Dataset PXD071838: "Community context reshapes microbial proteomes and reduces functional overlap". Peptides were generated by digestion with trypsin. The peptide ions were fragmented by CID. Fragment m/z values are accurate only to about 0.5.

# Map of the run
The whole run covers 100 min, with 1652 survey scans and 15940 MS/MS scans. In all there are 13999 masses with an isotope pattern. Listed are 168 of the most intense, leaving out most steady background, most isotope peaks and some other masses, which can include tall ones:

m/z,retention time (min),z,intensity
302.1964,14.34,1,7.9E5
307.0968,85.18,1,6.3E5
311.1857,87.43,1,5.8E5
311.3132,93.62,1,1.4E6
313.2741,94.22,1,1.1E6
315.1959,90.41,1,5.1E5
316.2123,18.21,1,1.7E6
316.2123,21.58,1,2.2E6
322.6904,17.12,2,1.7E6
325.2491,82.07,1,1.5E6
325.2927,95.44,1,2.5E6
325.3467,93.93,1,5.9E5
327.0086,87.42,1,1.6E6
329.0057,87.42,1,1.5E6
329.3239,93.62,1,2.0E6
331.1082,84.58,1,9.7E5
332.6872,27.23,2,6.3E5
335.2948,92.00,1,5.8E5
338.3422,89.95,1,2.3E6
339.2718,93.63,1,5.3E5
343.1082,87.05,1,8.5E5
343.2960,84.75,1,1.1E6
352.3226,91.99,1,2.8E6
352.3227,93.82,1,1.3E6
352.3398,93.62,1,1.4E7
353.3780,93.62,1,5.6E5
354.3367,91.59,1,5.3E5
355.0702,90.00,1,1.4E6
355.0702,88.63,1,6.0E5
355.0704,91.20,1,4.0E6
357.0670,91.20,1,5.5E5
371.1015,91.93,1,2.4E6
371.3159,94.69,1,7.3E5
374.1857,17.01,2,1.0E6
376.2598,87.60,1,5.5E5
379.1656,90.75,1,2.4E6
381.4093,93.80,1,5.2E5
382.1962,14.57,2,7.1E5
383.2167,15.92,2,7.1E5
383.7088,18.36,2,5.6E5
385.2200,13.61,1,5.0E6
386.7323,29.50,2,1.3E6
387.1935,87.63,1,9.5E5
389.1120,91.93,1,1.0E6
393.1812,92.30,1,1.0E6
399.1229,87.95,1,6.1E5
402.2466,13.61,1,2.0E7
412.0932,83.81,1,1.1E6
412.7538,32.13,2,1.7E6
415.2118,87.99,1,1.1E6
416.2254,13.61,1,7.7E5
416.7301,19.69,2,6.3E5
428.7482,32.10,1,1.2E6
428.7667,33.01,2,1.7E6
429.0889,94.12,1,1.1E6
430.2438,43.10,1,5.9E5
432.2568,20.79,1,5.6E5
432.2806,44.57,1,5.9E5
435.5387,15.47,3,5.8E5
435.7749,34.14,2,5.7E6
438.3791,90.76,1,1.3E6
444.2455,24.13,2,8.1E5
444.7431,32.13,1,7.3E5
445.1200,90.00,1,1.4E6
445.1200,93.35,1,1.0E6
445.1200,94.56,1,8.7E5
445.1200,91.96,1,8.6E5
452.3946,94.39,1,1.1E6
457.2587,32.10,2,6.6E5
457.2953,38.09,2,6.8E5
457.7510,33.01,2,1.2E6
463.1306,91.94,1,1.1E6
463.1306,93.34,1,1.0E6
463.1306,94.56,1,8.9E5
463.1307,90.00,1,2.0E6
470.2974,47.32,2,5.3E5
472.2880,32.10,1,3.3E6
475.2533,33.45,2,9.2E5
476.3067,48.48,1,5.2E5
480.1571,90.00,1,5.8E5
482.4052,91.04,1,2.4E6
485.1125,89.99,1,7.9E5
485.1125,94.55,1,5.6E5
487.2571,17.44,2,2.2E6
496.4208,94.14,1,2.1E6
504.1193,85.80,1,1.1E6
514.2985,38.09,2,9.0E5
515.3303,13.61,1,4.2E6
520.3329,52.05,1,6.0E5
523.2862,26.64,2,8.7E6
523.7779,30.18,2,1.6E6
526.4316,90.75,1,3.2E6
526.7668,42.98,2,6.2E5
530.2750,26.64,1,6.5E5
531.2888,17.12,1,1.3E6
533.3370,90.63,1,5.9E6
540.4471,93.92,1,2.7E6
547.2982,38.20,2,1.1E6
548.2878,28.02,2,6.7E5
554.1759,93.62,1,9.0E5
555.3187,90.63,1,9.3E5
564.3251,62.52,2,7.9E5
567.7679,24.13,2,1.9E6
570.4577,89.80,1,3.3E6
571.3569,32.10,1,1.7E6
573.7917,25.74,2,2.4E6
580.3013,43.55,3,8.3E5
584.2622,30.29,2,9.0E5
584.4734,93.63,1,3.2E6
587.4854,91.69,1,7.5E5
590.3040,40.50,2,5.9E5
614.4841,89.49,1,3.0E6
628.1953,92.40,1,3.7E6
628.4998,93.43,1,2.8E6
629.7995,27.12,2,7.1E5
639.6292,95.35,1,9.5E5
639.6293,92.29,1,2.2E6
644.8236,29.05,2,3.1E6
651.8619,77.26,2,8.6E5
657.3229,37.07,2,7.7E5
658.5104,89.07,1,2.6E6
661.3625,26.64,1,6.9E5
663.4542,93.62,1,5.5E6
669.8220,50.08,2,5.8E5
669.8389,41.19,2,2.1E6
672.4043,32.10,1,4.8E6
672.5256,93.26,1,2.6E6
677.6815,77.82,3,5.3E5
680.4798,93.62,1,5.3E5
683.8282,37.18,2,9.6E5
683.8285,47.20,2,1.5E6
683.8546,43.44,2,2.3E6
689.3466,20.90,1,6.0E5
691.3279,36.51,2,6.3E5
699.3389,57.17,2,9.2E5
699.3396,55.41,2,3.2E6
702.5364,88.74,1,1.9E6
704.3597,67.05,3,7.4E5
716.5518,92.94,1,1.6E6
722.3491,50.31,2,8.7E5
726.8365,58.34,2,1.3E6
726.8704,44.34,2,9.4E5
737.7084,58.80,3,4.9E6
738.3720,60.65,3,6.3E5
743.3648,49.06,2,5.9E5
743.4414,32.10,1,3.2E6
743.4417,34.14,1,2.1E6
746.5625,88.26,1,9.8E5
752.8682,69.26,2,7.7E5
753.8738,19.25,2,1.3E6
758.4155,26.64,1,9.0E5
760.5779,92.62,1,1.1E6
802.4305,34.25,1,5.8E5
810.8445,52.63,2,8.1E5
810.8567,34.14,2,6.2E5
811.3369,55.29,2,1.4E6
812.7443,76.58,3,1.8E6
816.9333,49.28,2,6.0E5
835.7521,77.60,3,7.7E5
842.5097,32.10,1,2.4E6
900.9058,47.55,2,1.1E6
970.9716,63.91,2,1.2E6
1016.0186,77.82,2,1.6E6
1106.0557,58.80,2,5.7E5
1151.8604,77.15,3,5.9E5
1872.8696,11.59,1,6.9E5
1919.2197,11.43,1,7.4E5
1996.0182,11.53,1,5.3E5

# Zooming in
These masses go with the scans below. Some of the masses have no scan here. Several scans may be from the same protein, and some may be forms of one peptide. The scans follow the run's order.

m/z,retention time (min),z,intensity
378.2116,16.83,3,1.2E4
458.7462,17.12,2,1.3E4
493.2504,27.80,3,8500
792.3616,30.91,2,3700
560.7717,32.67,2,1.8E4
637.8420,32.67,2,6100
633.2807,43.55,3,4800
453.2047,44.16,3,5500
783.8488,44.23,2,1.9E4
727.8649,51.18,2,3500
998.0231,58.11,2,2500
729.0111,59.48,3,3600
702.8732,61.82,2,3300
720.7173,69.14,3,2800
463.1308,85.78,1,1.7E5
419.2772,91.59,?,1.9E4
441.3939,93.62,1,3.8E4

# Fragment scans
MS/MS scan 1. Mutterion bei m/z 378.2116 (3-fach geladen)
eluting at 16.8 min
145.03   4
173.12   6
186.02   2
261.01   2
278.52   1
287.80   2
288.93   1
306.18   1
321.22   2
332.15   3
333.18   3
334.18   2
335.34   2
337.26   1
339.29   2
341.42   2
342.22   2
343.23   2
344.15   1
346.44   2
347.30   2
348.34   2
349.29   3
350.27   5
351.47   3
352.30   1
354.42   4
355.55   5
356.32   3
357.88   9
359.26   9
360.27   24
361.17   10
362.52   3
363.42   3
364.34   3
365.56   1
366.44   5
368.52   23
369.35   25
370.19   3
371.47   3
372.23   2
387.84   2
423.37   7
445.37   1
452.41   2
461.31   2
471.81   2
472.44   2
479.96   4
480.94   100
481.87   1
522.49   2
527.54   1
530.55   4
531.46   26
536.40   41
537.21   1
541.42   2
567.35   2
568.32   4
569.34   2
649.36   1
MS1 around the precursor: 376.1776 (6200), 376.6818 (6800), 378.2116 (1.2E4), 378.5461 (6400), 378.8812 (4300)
Rank 1: ATDATVEAVKK
How sure: 99%
Protein: Chaperonin GroEL (groEL, A0A1M5YVS5, Butyrivibrio fibrisolvens)
Matched peaks:
mz,ion
387.84,y(7)++
423.37,y(8)++
480.94,y(9)++
531.46,y(10)++
173.12,b(2)+
359.26,b(4)+

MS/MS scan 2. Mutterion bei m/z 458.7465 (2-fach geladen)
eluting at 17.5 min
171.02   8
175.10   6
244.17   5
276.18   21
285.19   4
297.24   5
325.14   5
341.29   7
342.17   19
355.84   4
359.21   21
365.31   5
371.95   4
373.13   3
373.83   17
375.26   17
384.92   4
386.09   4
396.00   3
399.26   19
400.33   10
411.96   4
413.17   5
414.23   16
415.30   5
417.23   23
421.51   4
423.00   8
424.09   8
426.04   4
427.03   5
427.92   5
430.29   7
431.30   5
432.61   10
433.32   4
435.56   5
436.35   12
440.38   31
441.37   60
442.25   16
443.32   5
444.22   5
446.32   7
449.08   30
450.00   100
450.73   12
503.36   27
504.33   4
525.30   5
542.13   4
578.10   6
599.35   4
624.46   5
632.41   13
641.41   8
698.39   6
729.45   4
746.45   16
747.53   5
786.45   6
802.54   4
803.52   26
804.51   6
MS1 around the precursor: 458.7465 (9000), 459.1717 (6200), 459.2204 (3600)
Rank 1: NGLEKAER
How sure: 85%
Protein: Carboxyl transferase domain protein (EUBHAL_02634, C0EYX9, Anaerobutyricum hallii)
Matched peaks:
mz,ion
175.10,y(1)+
375.26,y(3)+
503.36,y(4)+
632.41,y(5)+
802.54,y(7)+
285.19,b(3)+
414.23,b(4)+
525.30,b(5)-NH3+
450.00,precursor-H2O++
415.30,b(4)+ iso1
504.33,y(4)+ iso1

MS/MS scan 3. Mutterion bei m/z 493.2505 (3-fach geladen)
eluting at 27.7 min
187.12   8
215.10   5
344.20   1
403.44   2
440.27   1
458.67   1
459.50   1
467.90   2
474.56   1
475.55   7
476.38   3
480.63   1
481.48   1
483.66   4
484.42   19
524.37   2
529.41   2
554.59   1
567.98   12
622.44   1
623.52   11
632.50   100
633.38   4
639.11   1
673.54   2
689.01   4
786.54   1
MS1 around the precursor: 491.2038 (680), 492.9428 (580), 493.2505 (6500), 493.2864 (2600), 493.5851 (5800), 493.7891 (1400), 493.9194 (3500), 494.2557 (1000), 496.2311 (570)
Rank 1: TLESLEGDEKTGAK
How sure: 99%
Protein: Chaperonin GroEL (groEL, A0A1M5YVS5, Butyrivibrio fibrisolvens)
Matched peaks:
mz,ion
567.98,y(11)++
632.50,y(12)++
689.01,y(13)++
215.10,b(2)+
673.54,b(6)+
623.52,y(12)-H2O++
187.12,a(2)+

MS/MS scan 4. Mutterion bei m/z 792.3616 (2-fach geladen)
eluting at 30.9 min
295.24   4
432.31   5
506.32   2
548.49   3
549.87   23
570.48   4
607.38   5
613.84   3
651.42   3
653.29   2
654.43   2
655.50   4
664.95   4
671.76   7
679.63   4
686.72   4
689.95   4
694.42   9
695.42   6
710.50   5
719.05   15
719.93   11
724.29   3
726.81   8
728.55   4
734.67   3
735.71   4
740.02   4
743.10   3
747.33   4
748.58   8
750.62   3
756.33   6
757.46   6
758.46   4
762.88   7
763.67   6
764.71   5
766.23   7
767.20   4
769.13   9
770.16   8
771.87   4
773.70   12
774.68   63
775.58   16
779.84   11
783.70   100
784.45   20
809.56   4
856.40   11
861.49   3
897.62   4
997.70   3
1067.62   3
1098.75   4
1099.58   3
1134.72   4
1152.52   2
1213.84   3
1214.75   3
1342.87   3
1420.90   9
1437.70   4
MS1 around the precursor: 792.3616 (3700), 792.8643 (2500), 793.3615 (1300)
Rank 1: QIEDTTSDFDREK
How sure: 99%
Protein: Chaperonin GroEL (groEL, A0A1M5YVS5, Butyrivibrio fibrisolvens)
Matched peaks:
mz,ion
432.31,y(3)+
694.42,y(5)+
809.56,y(6)+
997.70,y(8)+
1098.75,y(9)+
549.87,y(9)++
607.38,y(10)++
728.55,y(12)++
1152.52,b(10)+
570.48,b(5)-NH3+
757.46,b(7)-H2O+
783.70,precursor-H2O++
1099.58,y(9)+ iso1

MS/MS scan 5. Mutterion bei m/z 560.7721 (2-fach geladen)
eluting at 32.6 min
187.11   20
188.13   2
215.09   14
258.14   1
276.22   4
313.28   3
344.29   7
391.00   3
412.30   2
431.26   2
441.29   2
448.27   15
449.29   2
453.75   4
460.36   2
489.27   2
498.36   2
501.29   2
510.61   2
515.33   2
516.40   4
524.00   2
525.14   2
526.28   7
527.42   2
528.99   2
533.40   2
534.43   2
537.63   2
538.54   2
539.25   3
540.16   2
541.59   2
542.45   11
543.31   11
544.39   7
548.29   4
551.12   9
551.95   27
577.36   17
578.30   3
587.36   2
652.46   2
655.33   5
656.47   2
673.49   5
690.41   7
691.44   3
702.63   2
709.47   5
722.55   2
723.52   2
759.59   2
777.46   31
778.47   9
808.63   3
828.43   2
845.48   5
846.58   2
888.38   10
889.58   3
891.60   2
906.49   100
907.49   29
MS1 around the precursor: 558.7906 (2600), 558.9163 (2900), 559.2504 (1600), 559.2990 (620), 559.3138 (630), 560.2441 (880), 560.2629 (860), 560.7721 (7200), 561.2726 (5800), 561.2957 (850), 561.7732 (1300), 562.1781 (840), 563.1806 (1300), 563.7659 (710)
Compared with scan 3, this peptide measures about 357.20 Da lighter. The peaks in common include scan 3's b(2)+ and b(6)+. Moved by the same mass, divided by the ion's charge: that scan's y(12)++ to 453.75 (y(8)++ here).
Rank 1: TLESLEGDEK
How sure: 99%
Protein: Chaperonin GroEL (groEL, A0A1M5YVS5, Butyrivibrio fibrisolvens)
Matched peaks:
mz,ion
276.22,y(2)+
448.27,y(4)+
577.36,y(5)+
690.41,y(6)+
777.46,y(7)+
906.49,y(8)+
453.75,y(8)++
215.09,b(2)+
344.29,b(3)+
544.39,b(5)+
673.49,b(6)+
845.48,b(8)+
888.38,y(8)-H2O+
526.28,b(5)-H2O+
655.33,b(6)-H2O+
187.11,a(2)+
516.40,a(5)+
551.95,precursor-H2O++
449.29,y(4)+ iso1
527.42,b(5)-H2O+ iso1
578.30,y(5)+ iso1
656.47,b(6)-H2O+ iso1
691.44,y(6)+ iso1
778.47,y(7)+ iso1
846.58,b(8)+ iso1
889.58,y(8)-H2O+ iso1
907.49,y(8)+ iso1

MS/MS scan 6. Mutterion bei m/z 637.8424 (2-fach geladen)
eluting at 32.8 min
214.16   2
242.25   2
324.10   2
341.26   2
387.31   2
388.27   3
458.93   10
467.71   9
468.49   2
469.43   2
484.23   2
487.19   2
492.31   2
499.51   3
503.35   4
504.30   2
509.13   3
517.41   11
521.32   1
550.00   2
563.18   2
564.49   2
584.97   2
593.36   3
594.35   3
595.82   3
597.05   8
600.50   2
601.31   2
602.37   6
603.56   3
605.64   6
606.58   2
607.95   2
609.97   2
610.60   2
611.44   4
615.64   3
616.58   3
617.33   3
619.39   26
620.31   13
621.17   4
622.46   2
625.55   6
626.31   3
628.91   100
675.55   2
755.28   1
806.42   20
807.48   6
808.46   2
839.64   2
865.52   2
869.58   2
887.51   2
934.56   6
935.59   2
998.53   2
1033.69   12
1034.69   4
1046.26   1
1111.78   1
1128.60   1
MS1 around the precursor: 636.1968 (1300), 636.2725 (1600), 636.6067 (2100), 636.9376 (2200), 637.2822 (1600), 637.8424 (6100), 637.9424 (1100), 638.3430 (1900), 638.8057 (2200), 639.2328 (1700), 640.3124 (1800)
Rank 1: QIVQGM[Oxidation]VDGAIK
How sure: 99%
Protein: Raffinose/stachyose/melibiose transport system permease protein (SAMN02745229_01875, A0A1M5Z0R8, Butyrivibrio fibrisolvens)
Matched peaks:
mz,ion
388.27,y(4)+
503.35,y(5)+
602.37,y(6)+
806.42,y(8)+
934.56,y(9)+
467.71,y(9)++
1033.69,y(10)+
517.41,y(10)++
341.26,b(3)+
887.51,b(8)+
458.93,y(9)-H2O++
998.53,b(10)-NH3+
214.16,a(2)+
628.91,precursor-H2O++
504.30,y(5)+ iso1
603.56,y(6)+ iso1
807.48,y(8)+ iso1
935.59,y(9)+ iso1
1034.69,y(10)+ iso1

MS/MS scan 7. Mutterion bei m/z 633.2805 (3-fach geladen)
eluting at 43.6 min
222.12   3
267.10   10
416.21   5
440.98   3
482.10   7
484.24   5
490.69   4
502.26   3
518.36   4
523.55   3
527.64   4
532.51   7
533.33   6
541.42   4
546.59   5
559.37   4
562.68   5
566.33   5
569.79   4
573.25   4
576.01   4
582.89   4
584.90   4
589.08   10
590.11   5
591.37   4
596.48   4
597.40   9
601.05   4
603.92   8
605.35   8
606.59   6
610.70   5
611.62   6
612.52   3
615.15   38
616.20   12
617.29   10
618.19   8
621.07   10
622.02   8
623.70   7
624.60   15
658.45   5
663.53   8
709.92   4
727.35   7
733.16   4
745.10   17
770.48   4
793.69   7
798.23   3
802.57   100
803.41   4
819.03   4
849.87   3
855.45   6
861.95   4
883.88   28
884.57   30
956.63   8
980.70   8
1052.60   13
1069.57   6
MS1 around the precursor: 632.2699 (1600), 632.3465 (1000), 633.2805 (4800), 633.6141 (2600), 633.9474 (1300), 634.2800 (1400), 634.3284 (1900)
Rank 1: MYDYDETPINDGHSLK
How sure: 99%
Protein: Fibro-slime domain-containing protein/pilin isopeptide linkage domain-containing protein (SAMN02745229_01975, A0A1M5Z3J3, Butyrivibrio fibrisolvens)
Matched peaks:
mz,ion
484.24,y(4)+
770.48,y(7)+
663.53,y(12)++
745.10,y(13)++
802.57,y(14)++
883.88,y(15)++
573.25,b(4)+
267.10,a(2)+

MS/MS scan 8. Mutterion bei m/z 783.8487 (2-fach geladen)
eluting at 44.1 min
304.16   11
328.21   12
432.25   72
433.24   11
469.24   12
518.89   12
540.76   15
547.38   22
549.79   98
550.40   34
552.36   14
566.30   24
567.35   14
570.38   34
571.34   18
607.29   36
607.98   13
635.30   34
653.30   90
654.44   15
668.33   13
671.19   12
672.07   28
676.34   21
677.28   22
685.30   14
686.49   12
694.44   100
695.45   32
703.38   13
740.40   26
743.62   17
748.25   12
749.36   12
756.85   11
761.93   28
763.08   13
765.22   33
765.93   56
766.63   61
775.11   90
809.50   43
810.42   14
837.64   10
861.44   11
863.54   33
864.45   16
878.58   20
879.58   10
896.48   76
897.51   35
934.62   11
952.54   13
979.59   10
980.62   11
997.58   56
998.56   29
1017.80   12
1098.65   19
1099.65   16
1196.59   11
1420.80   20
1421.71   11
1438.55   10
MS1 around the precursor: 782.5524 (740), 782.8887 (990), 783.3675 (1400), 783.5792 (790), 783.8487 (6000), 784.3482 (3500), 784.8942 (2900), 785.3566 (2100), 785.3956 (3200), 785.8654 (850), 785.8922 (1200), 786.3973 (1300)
Relative to scan 4, the neutral mass is about 17.03 Da lighter. The peaks in common include scan 4's y(3)+, y(5)+, y(6)+, y(8)+, y(9)+, y(9)++ and y(10)++.
Rank 1: [Gln->pyro-Glu]-QIEDTTSDFDREK
How sure: 99%
Protein: Chaperonin GroEL (groEL, A0A1M5YVS5, Butyrivibrio fibrisolvens)
Matched peaks:
mz,ion
432.25,y(3)+
547.38,y(4)+
694.44,y(5)+
809.50,y(6)+
896.48,y(7)+
997.58,y(8)+
1098.65,y(9)+
549.79,y(9)++
607.29,y(10)++
672.07,y(11)++
469.24,b(4)+
570.38,b(5)+
1420.80,b(12)+
1196.59,y(10)-NH3+
552.36,b(5)-H2O+
653.30,b(6)-H2O+
740.40,b(7)-H2O+
775.11,precursor-H2O++
433.24,y(3)+ iso1
654.44,b(6)-H2O+ iso1
695.45,y(5)+ iso1
810.42,y(6)+ iso1
897.51,y(7)+ iso1
998.56,y(8)+ iso1
1099.65,y(9)+ iso1
1421.71,b(12)+ iso1

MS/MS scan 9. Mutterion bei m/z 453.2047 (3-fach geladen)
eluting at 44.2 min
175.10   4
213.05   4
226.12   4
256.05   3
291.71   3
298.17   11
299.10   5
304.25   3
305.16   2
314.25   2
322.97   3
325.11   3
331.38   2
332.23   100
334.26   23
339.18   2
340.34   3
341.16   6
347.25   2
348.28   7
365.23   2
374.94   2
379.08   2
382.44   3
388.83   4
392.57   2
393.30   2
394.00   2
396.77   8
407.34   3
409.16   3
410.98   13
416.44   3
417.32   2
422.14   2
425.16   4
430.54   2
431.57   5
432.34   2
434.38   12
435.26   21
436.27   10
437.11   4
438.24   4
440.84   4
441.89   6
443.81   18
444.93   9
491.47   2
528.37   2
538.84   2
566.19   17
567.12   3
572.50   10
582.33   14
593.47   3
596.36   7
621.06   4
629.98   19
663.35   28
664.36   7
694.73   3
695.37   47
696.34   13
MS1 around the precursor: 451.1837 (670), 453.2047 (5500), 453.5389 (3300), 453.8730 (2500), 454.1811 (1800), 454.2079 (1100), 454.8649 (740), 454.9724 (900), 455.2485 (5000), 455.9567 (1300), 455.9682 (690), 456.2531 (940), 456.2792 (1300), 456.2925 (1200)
Rank 1: VDDHDIPDFER
How sure: 99%
Protein: 6-phosphogluconolactonase (SAMN02745229_00043, A0A1M5PNB8, Butyrivibrio fibrisolvens)
Matched peaks:
mz,ion
175.10,y(1)+
304.25,y(2)+
566.19,y(4)+
663.35,y(5)+
332.23,y(5)++
572.50,y(9)++
629.98,y(10)++
582.33,b(5)+
695.37,b(6)+
396.77,b(7)++
567.12,y(4)+ iso1
664.36,y(5)+ iso1
696.34,b(6)+ iso1

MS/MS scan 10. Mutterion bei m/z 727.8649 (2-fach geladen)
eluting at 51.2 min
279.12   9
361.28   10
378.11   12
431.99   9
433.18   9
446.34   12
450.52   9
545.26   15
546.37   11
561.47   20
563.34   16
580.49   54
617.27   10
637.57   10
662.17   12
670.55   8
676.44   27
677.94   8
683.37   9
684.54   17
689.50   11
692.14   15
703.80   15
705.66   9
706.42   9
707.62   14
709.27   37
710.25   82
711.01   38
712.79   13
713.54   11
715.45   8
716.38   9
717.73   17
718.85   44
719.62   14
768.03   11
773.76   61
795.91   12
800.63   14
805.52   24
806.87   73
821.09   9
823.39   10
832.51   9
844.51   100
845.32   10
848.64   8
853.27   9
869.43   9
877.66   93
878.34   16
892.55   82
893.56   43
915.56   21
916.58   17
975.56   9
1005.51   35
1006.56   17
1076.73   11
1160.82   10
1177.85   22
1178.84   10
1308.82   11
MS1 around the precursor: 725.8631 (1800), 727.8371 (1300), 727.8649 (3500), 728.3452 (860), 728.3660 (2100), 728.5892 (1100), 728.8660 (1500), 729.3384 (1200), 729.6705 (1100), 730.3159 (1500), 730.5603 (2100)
Rank 1: YNTAISEDPIGFK
How sure: 95%
Protein: Raffinose/stachyose/melibiose transport system permease protein (SAMN02745229_01875, A0A1M5Z0R8, Butyrivibrio fibrisolvens)
Matched peaks:
mz,ion
561.47,y(5)+
676.44,y(6)+
805.52,y(7)+
892.55,y(8)+
1005.51,y(9)+
1076.73,y(10)+
1177.85,y(11)+
563.34,b(5)+
1308.82,b(12)+
446.34,y(4)-H2O+
361.28,b(3)-H2O+
718.85,precursor-H2O++
893.56,y(8)+ iso1
1006.56,y(9)+ iso1
1178.84,y(11)+ iso1

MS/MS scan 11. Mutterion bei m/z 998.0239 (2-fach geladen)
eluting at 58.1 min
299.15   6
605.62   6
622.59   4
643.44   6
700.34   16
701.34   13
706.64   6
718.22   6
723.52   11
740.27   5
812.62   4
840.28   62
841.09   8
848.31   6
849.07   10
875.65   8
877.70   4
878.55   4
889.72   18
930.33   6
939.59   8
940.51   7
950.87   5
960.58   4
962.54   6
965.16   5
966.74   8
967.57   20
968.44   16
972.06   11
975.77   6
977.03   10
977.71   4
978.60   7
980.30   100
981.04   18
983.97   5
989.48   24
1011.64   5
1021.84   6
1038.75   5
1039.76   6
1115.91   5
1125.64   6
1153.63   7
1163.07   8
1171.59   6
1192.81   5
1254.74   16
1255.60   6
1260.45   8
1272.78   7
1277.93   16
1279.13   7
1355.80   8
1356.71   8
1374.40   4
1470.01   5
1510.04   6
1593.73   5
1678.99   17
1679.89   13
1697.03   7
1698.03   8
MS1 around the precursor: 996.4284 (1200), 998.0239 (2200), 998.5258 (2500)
Rank 1: unassigned

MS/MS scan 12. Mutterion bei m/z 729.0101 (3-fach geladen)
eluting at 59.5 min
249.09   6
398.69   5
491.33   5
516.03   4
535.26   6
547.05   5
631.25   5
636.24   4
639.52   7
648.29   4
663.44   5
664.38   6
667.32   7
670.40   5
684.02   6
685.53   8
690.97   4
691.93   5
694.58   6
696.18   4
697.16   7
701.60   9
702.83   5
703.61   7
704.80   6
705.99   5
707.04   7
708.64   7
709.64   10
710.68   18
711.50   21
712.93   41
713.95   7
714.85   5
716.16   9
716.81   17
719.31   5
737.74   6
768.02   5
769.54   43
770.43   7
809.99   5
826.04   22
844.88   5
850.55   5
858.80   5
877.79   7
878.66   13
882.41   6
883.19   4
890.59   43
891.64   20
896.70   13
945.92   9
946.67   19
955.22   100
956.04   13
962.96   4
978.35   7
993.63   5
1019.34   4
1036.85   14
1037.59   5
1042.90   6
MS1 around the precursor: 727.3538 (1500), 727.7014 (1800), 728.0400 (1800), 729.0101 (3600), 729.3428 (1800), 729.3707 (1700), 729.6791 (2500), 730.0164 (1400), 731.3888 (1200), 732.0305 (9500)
Rank 1: LYEELLM[Oxidation]DEEGLKDTENK
How sure: 99%
Protein: NDP-sugar epimerase, includes UDP-GlcNAc-inverting 4,6-dehydratase FlaA1 and capsular polysaccharide biosynthesis protein EpsC (SAMN02745229_01352, A0A1M5XVI3, Butyrivibrio fibrisolvens)
Matched peaks:
mz,ion
491.33,y(4)+
639.52,y(11)++
712.93,y(12)++
769.54,y(13)++
826.04,y(14)++
890.59,y(15)++
955.22,y(16)++
1036.85,y(17)++
535.26,b(4)+
648.29,b(5)+
962.96,b(16)++
945.92,y(16)-H2O++
249.09,a(2)+

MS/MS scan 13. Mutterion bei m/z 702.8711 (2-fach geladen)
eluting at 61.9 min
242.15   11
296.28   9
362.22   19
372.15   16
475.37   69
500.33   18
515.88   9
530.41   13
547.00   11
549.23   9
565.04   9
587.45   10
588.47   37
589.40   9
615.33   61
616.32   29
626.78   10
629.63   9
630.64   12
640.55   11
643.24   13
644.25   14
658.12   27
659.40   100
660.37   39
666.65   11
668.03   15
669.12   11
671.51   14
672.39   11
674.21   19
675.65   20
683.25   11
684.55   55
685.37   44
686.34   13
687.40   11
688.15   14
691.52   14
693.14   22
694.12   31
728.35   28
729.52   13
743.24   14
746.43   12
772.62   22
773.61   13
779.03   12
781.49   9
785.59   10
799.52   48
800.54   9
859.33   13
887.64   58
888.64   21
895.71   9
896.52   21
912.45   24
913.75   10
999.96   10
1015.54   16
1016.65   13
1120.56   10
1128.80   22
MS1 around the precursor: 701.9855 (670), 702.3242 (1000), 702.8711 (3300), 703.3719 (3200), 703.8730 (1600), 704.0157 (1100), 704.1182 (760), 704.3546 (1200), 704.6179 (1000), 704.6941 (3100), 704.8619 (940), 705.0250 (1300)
Rank 1: EM[Oxidation]LQDIAILTGGK
How sure: 99%
Protein: Chaperonin GroEL (groEL, A0A1M5YVS5, Butyrivibrio fibrisolvens)
Matched peaks:
mz,ion
475.37,y(5)+
588.47,y(6)+
659.40,y(7)+
772.62,y(8)+
887.64,y(9)+
1015.54,y(10)+
1128.80,y(11)+
565.04,y(11)++
746.43,b(6)+
372.15,b(3)-H2O+
500.33,b(4)-H2O+
615.33,b(5)-H2O+
728.35,b(6)-H2O+
799.52,b(7)-H2O+
912.45,b(8)-H2O+
362.22,y(4)+ or a(3)+
694.12,precursor-H2O++
589.40,y(6)+ iso1
660.37,y(7)+ iso1
729.52,b(6)-H2O+ iso1
773.61,y(8)+ iso1
800.54,b(7)-H2O+ iso1
888.64,y(9)+ iso1
1016.65,y(10)+ iso1

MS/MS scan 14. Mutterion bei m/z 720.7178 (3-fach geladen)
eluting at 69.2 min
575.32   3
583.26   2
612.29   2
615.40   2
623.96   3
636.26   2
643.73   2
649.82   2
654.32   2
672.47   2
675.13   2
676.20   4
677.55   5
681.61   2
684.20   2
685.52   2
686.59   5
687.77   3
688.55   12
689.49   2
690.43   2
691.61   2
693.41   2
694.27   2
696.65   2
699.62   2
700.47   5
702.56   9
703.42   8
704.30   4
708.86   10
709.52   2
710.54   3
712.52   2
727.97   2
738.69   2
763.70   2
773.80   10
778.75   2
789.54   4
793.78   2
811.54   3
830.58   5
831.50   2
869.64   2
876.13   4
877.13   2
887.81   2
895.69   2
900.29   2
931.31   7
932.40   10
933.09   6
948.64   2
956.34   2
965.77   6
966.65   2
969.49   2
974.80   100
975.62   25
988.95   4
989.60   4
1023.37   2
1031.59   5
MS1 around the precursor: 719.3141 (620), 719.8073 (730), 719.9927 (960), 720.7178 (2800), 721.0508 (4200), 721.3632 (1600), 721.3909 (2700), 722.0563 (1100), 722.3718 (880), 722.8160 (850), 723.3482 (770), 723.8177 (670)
Rank 1: VISSDLGLELKDTTLDDLGR
How sure: 99%
Protein: Chaperonin GroEL (groEL, A0A1M5YVS5, Butyrivibrio fibrisolvens)
Matched peaks:
mz,ion
575.32,y(5)+
789.54,y(7)+
773.80,y(14)++
974.80,y(18)++
688.55,y(6)+ or y(12)++

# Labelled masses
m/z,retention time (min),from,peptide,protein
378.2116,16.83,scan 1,ATDATVEAVKK,groEL
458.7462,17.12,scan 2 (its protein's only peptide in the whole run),NGLEKAER,Carboxyl transferase domain protein (C0EYX9) (rests on one peptide)
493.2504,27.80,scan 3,TLESLEGDEKTGAK,groEL
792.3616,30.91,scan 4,QIEDTTSDFDREK,groEL
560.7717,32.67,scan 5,TLESLEGDEK,groEL
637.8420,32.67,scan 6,QIVQGM[Oxidation]VDGAIK,Raffinose/stachyose/melibiose transport system permease protein (A0A1M5Z0R8)
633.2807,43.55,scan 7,MYDYDETPINDGHSLK,Fibro-slime domain-containing protein/pilin isopeptide linkage domain-containing protein (A0A1M5Z3J3)
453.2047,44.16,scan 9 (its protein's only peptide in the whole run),VDDHDIPDFER,6-phosphogluconolactonase (A0A1M5PNB8) (rests on one peptide)
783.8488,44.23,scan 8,[Gln->pyro-Glu]-QIEDTTSDFDREK,groEL
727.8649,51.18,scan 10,YNTAISEDPIGFK,Raffinose/stachyose/melibiose transport system permease protein (A0A1M5Z0R8)
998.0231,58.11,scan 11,unknown,-
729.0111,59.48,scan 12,LYEELLM[Oxidation]DEEGLKDTENK,"NDP-sugar epimerase, includes UDP-GlcNAc-inverting 4,6-dehydratase FlaA1 and capsular polysaccharide biosynthesis protein EpsC (A0A1M5XVI3)"
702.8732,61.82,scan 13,EM[Oxidation]LQDIAILTGGK,groEL
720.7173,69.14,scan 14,VISSDLGLELKDTTLDDLGR,groEL
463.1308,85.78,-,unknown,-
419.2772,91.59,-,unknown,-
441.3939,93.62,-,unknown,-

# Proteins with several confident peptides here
- Scans 1, 3, 4, 5, 8, 13 and 14: 6 peptides of Chaperonin GroEL (groEL, A0A1M5YVS5, Butyrivibrio fibrisolvens). These scans cover residues 122-132, 285-317, 350-362 and 427-440 of its 538 residues.
- Scans 6 and 10: 2 peptides of Raffinose/stachyose/melibiose transport system permease protein (SAMN02745229_01875, A0A1M5Z0R8, Butyrivibrio fibrisolvens). These scans cover residues 38-50 and 278-289 of its 289 residues.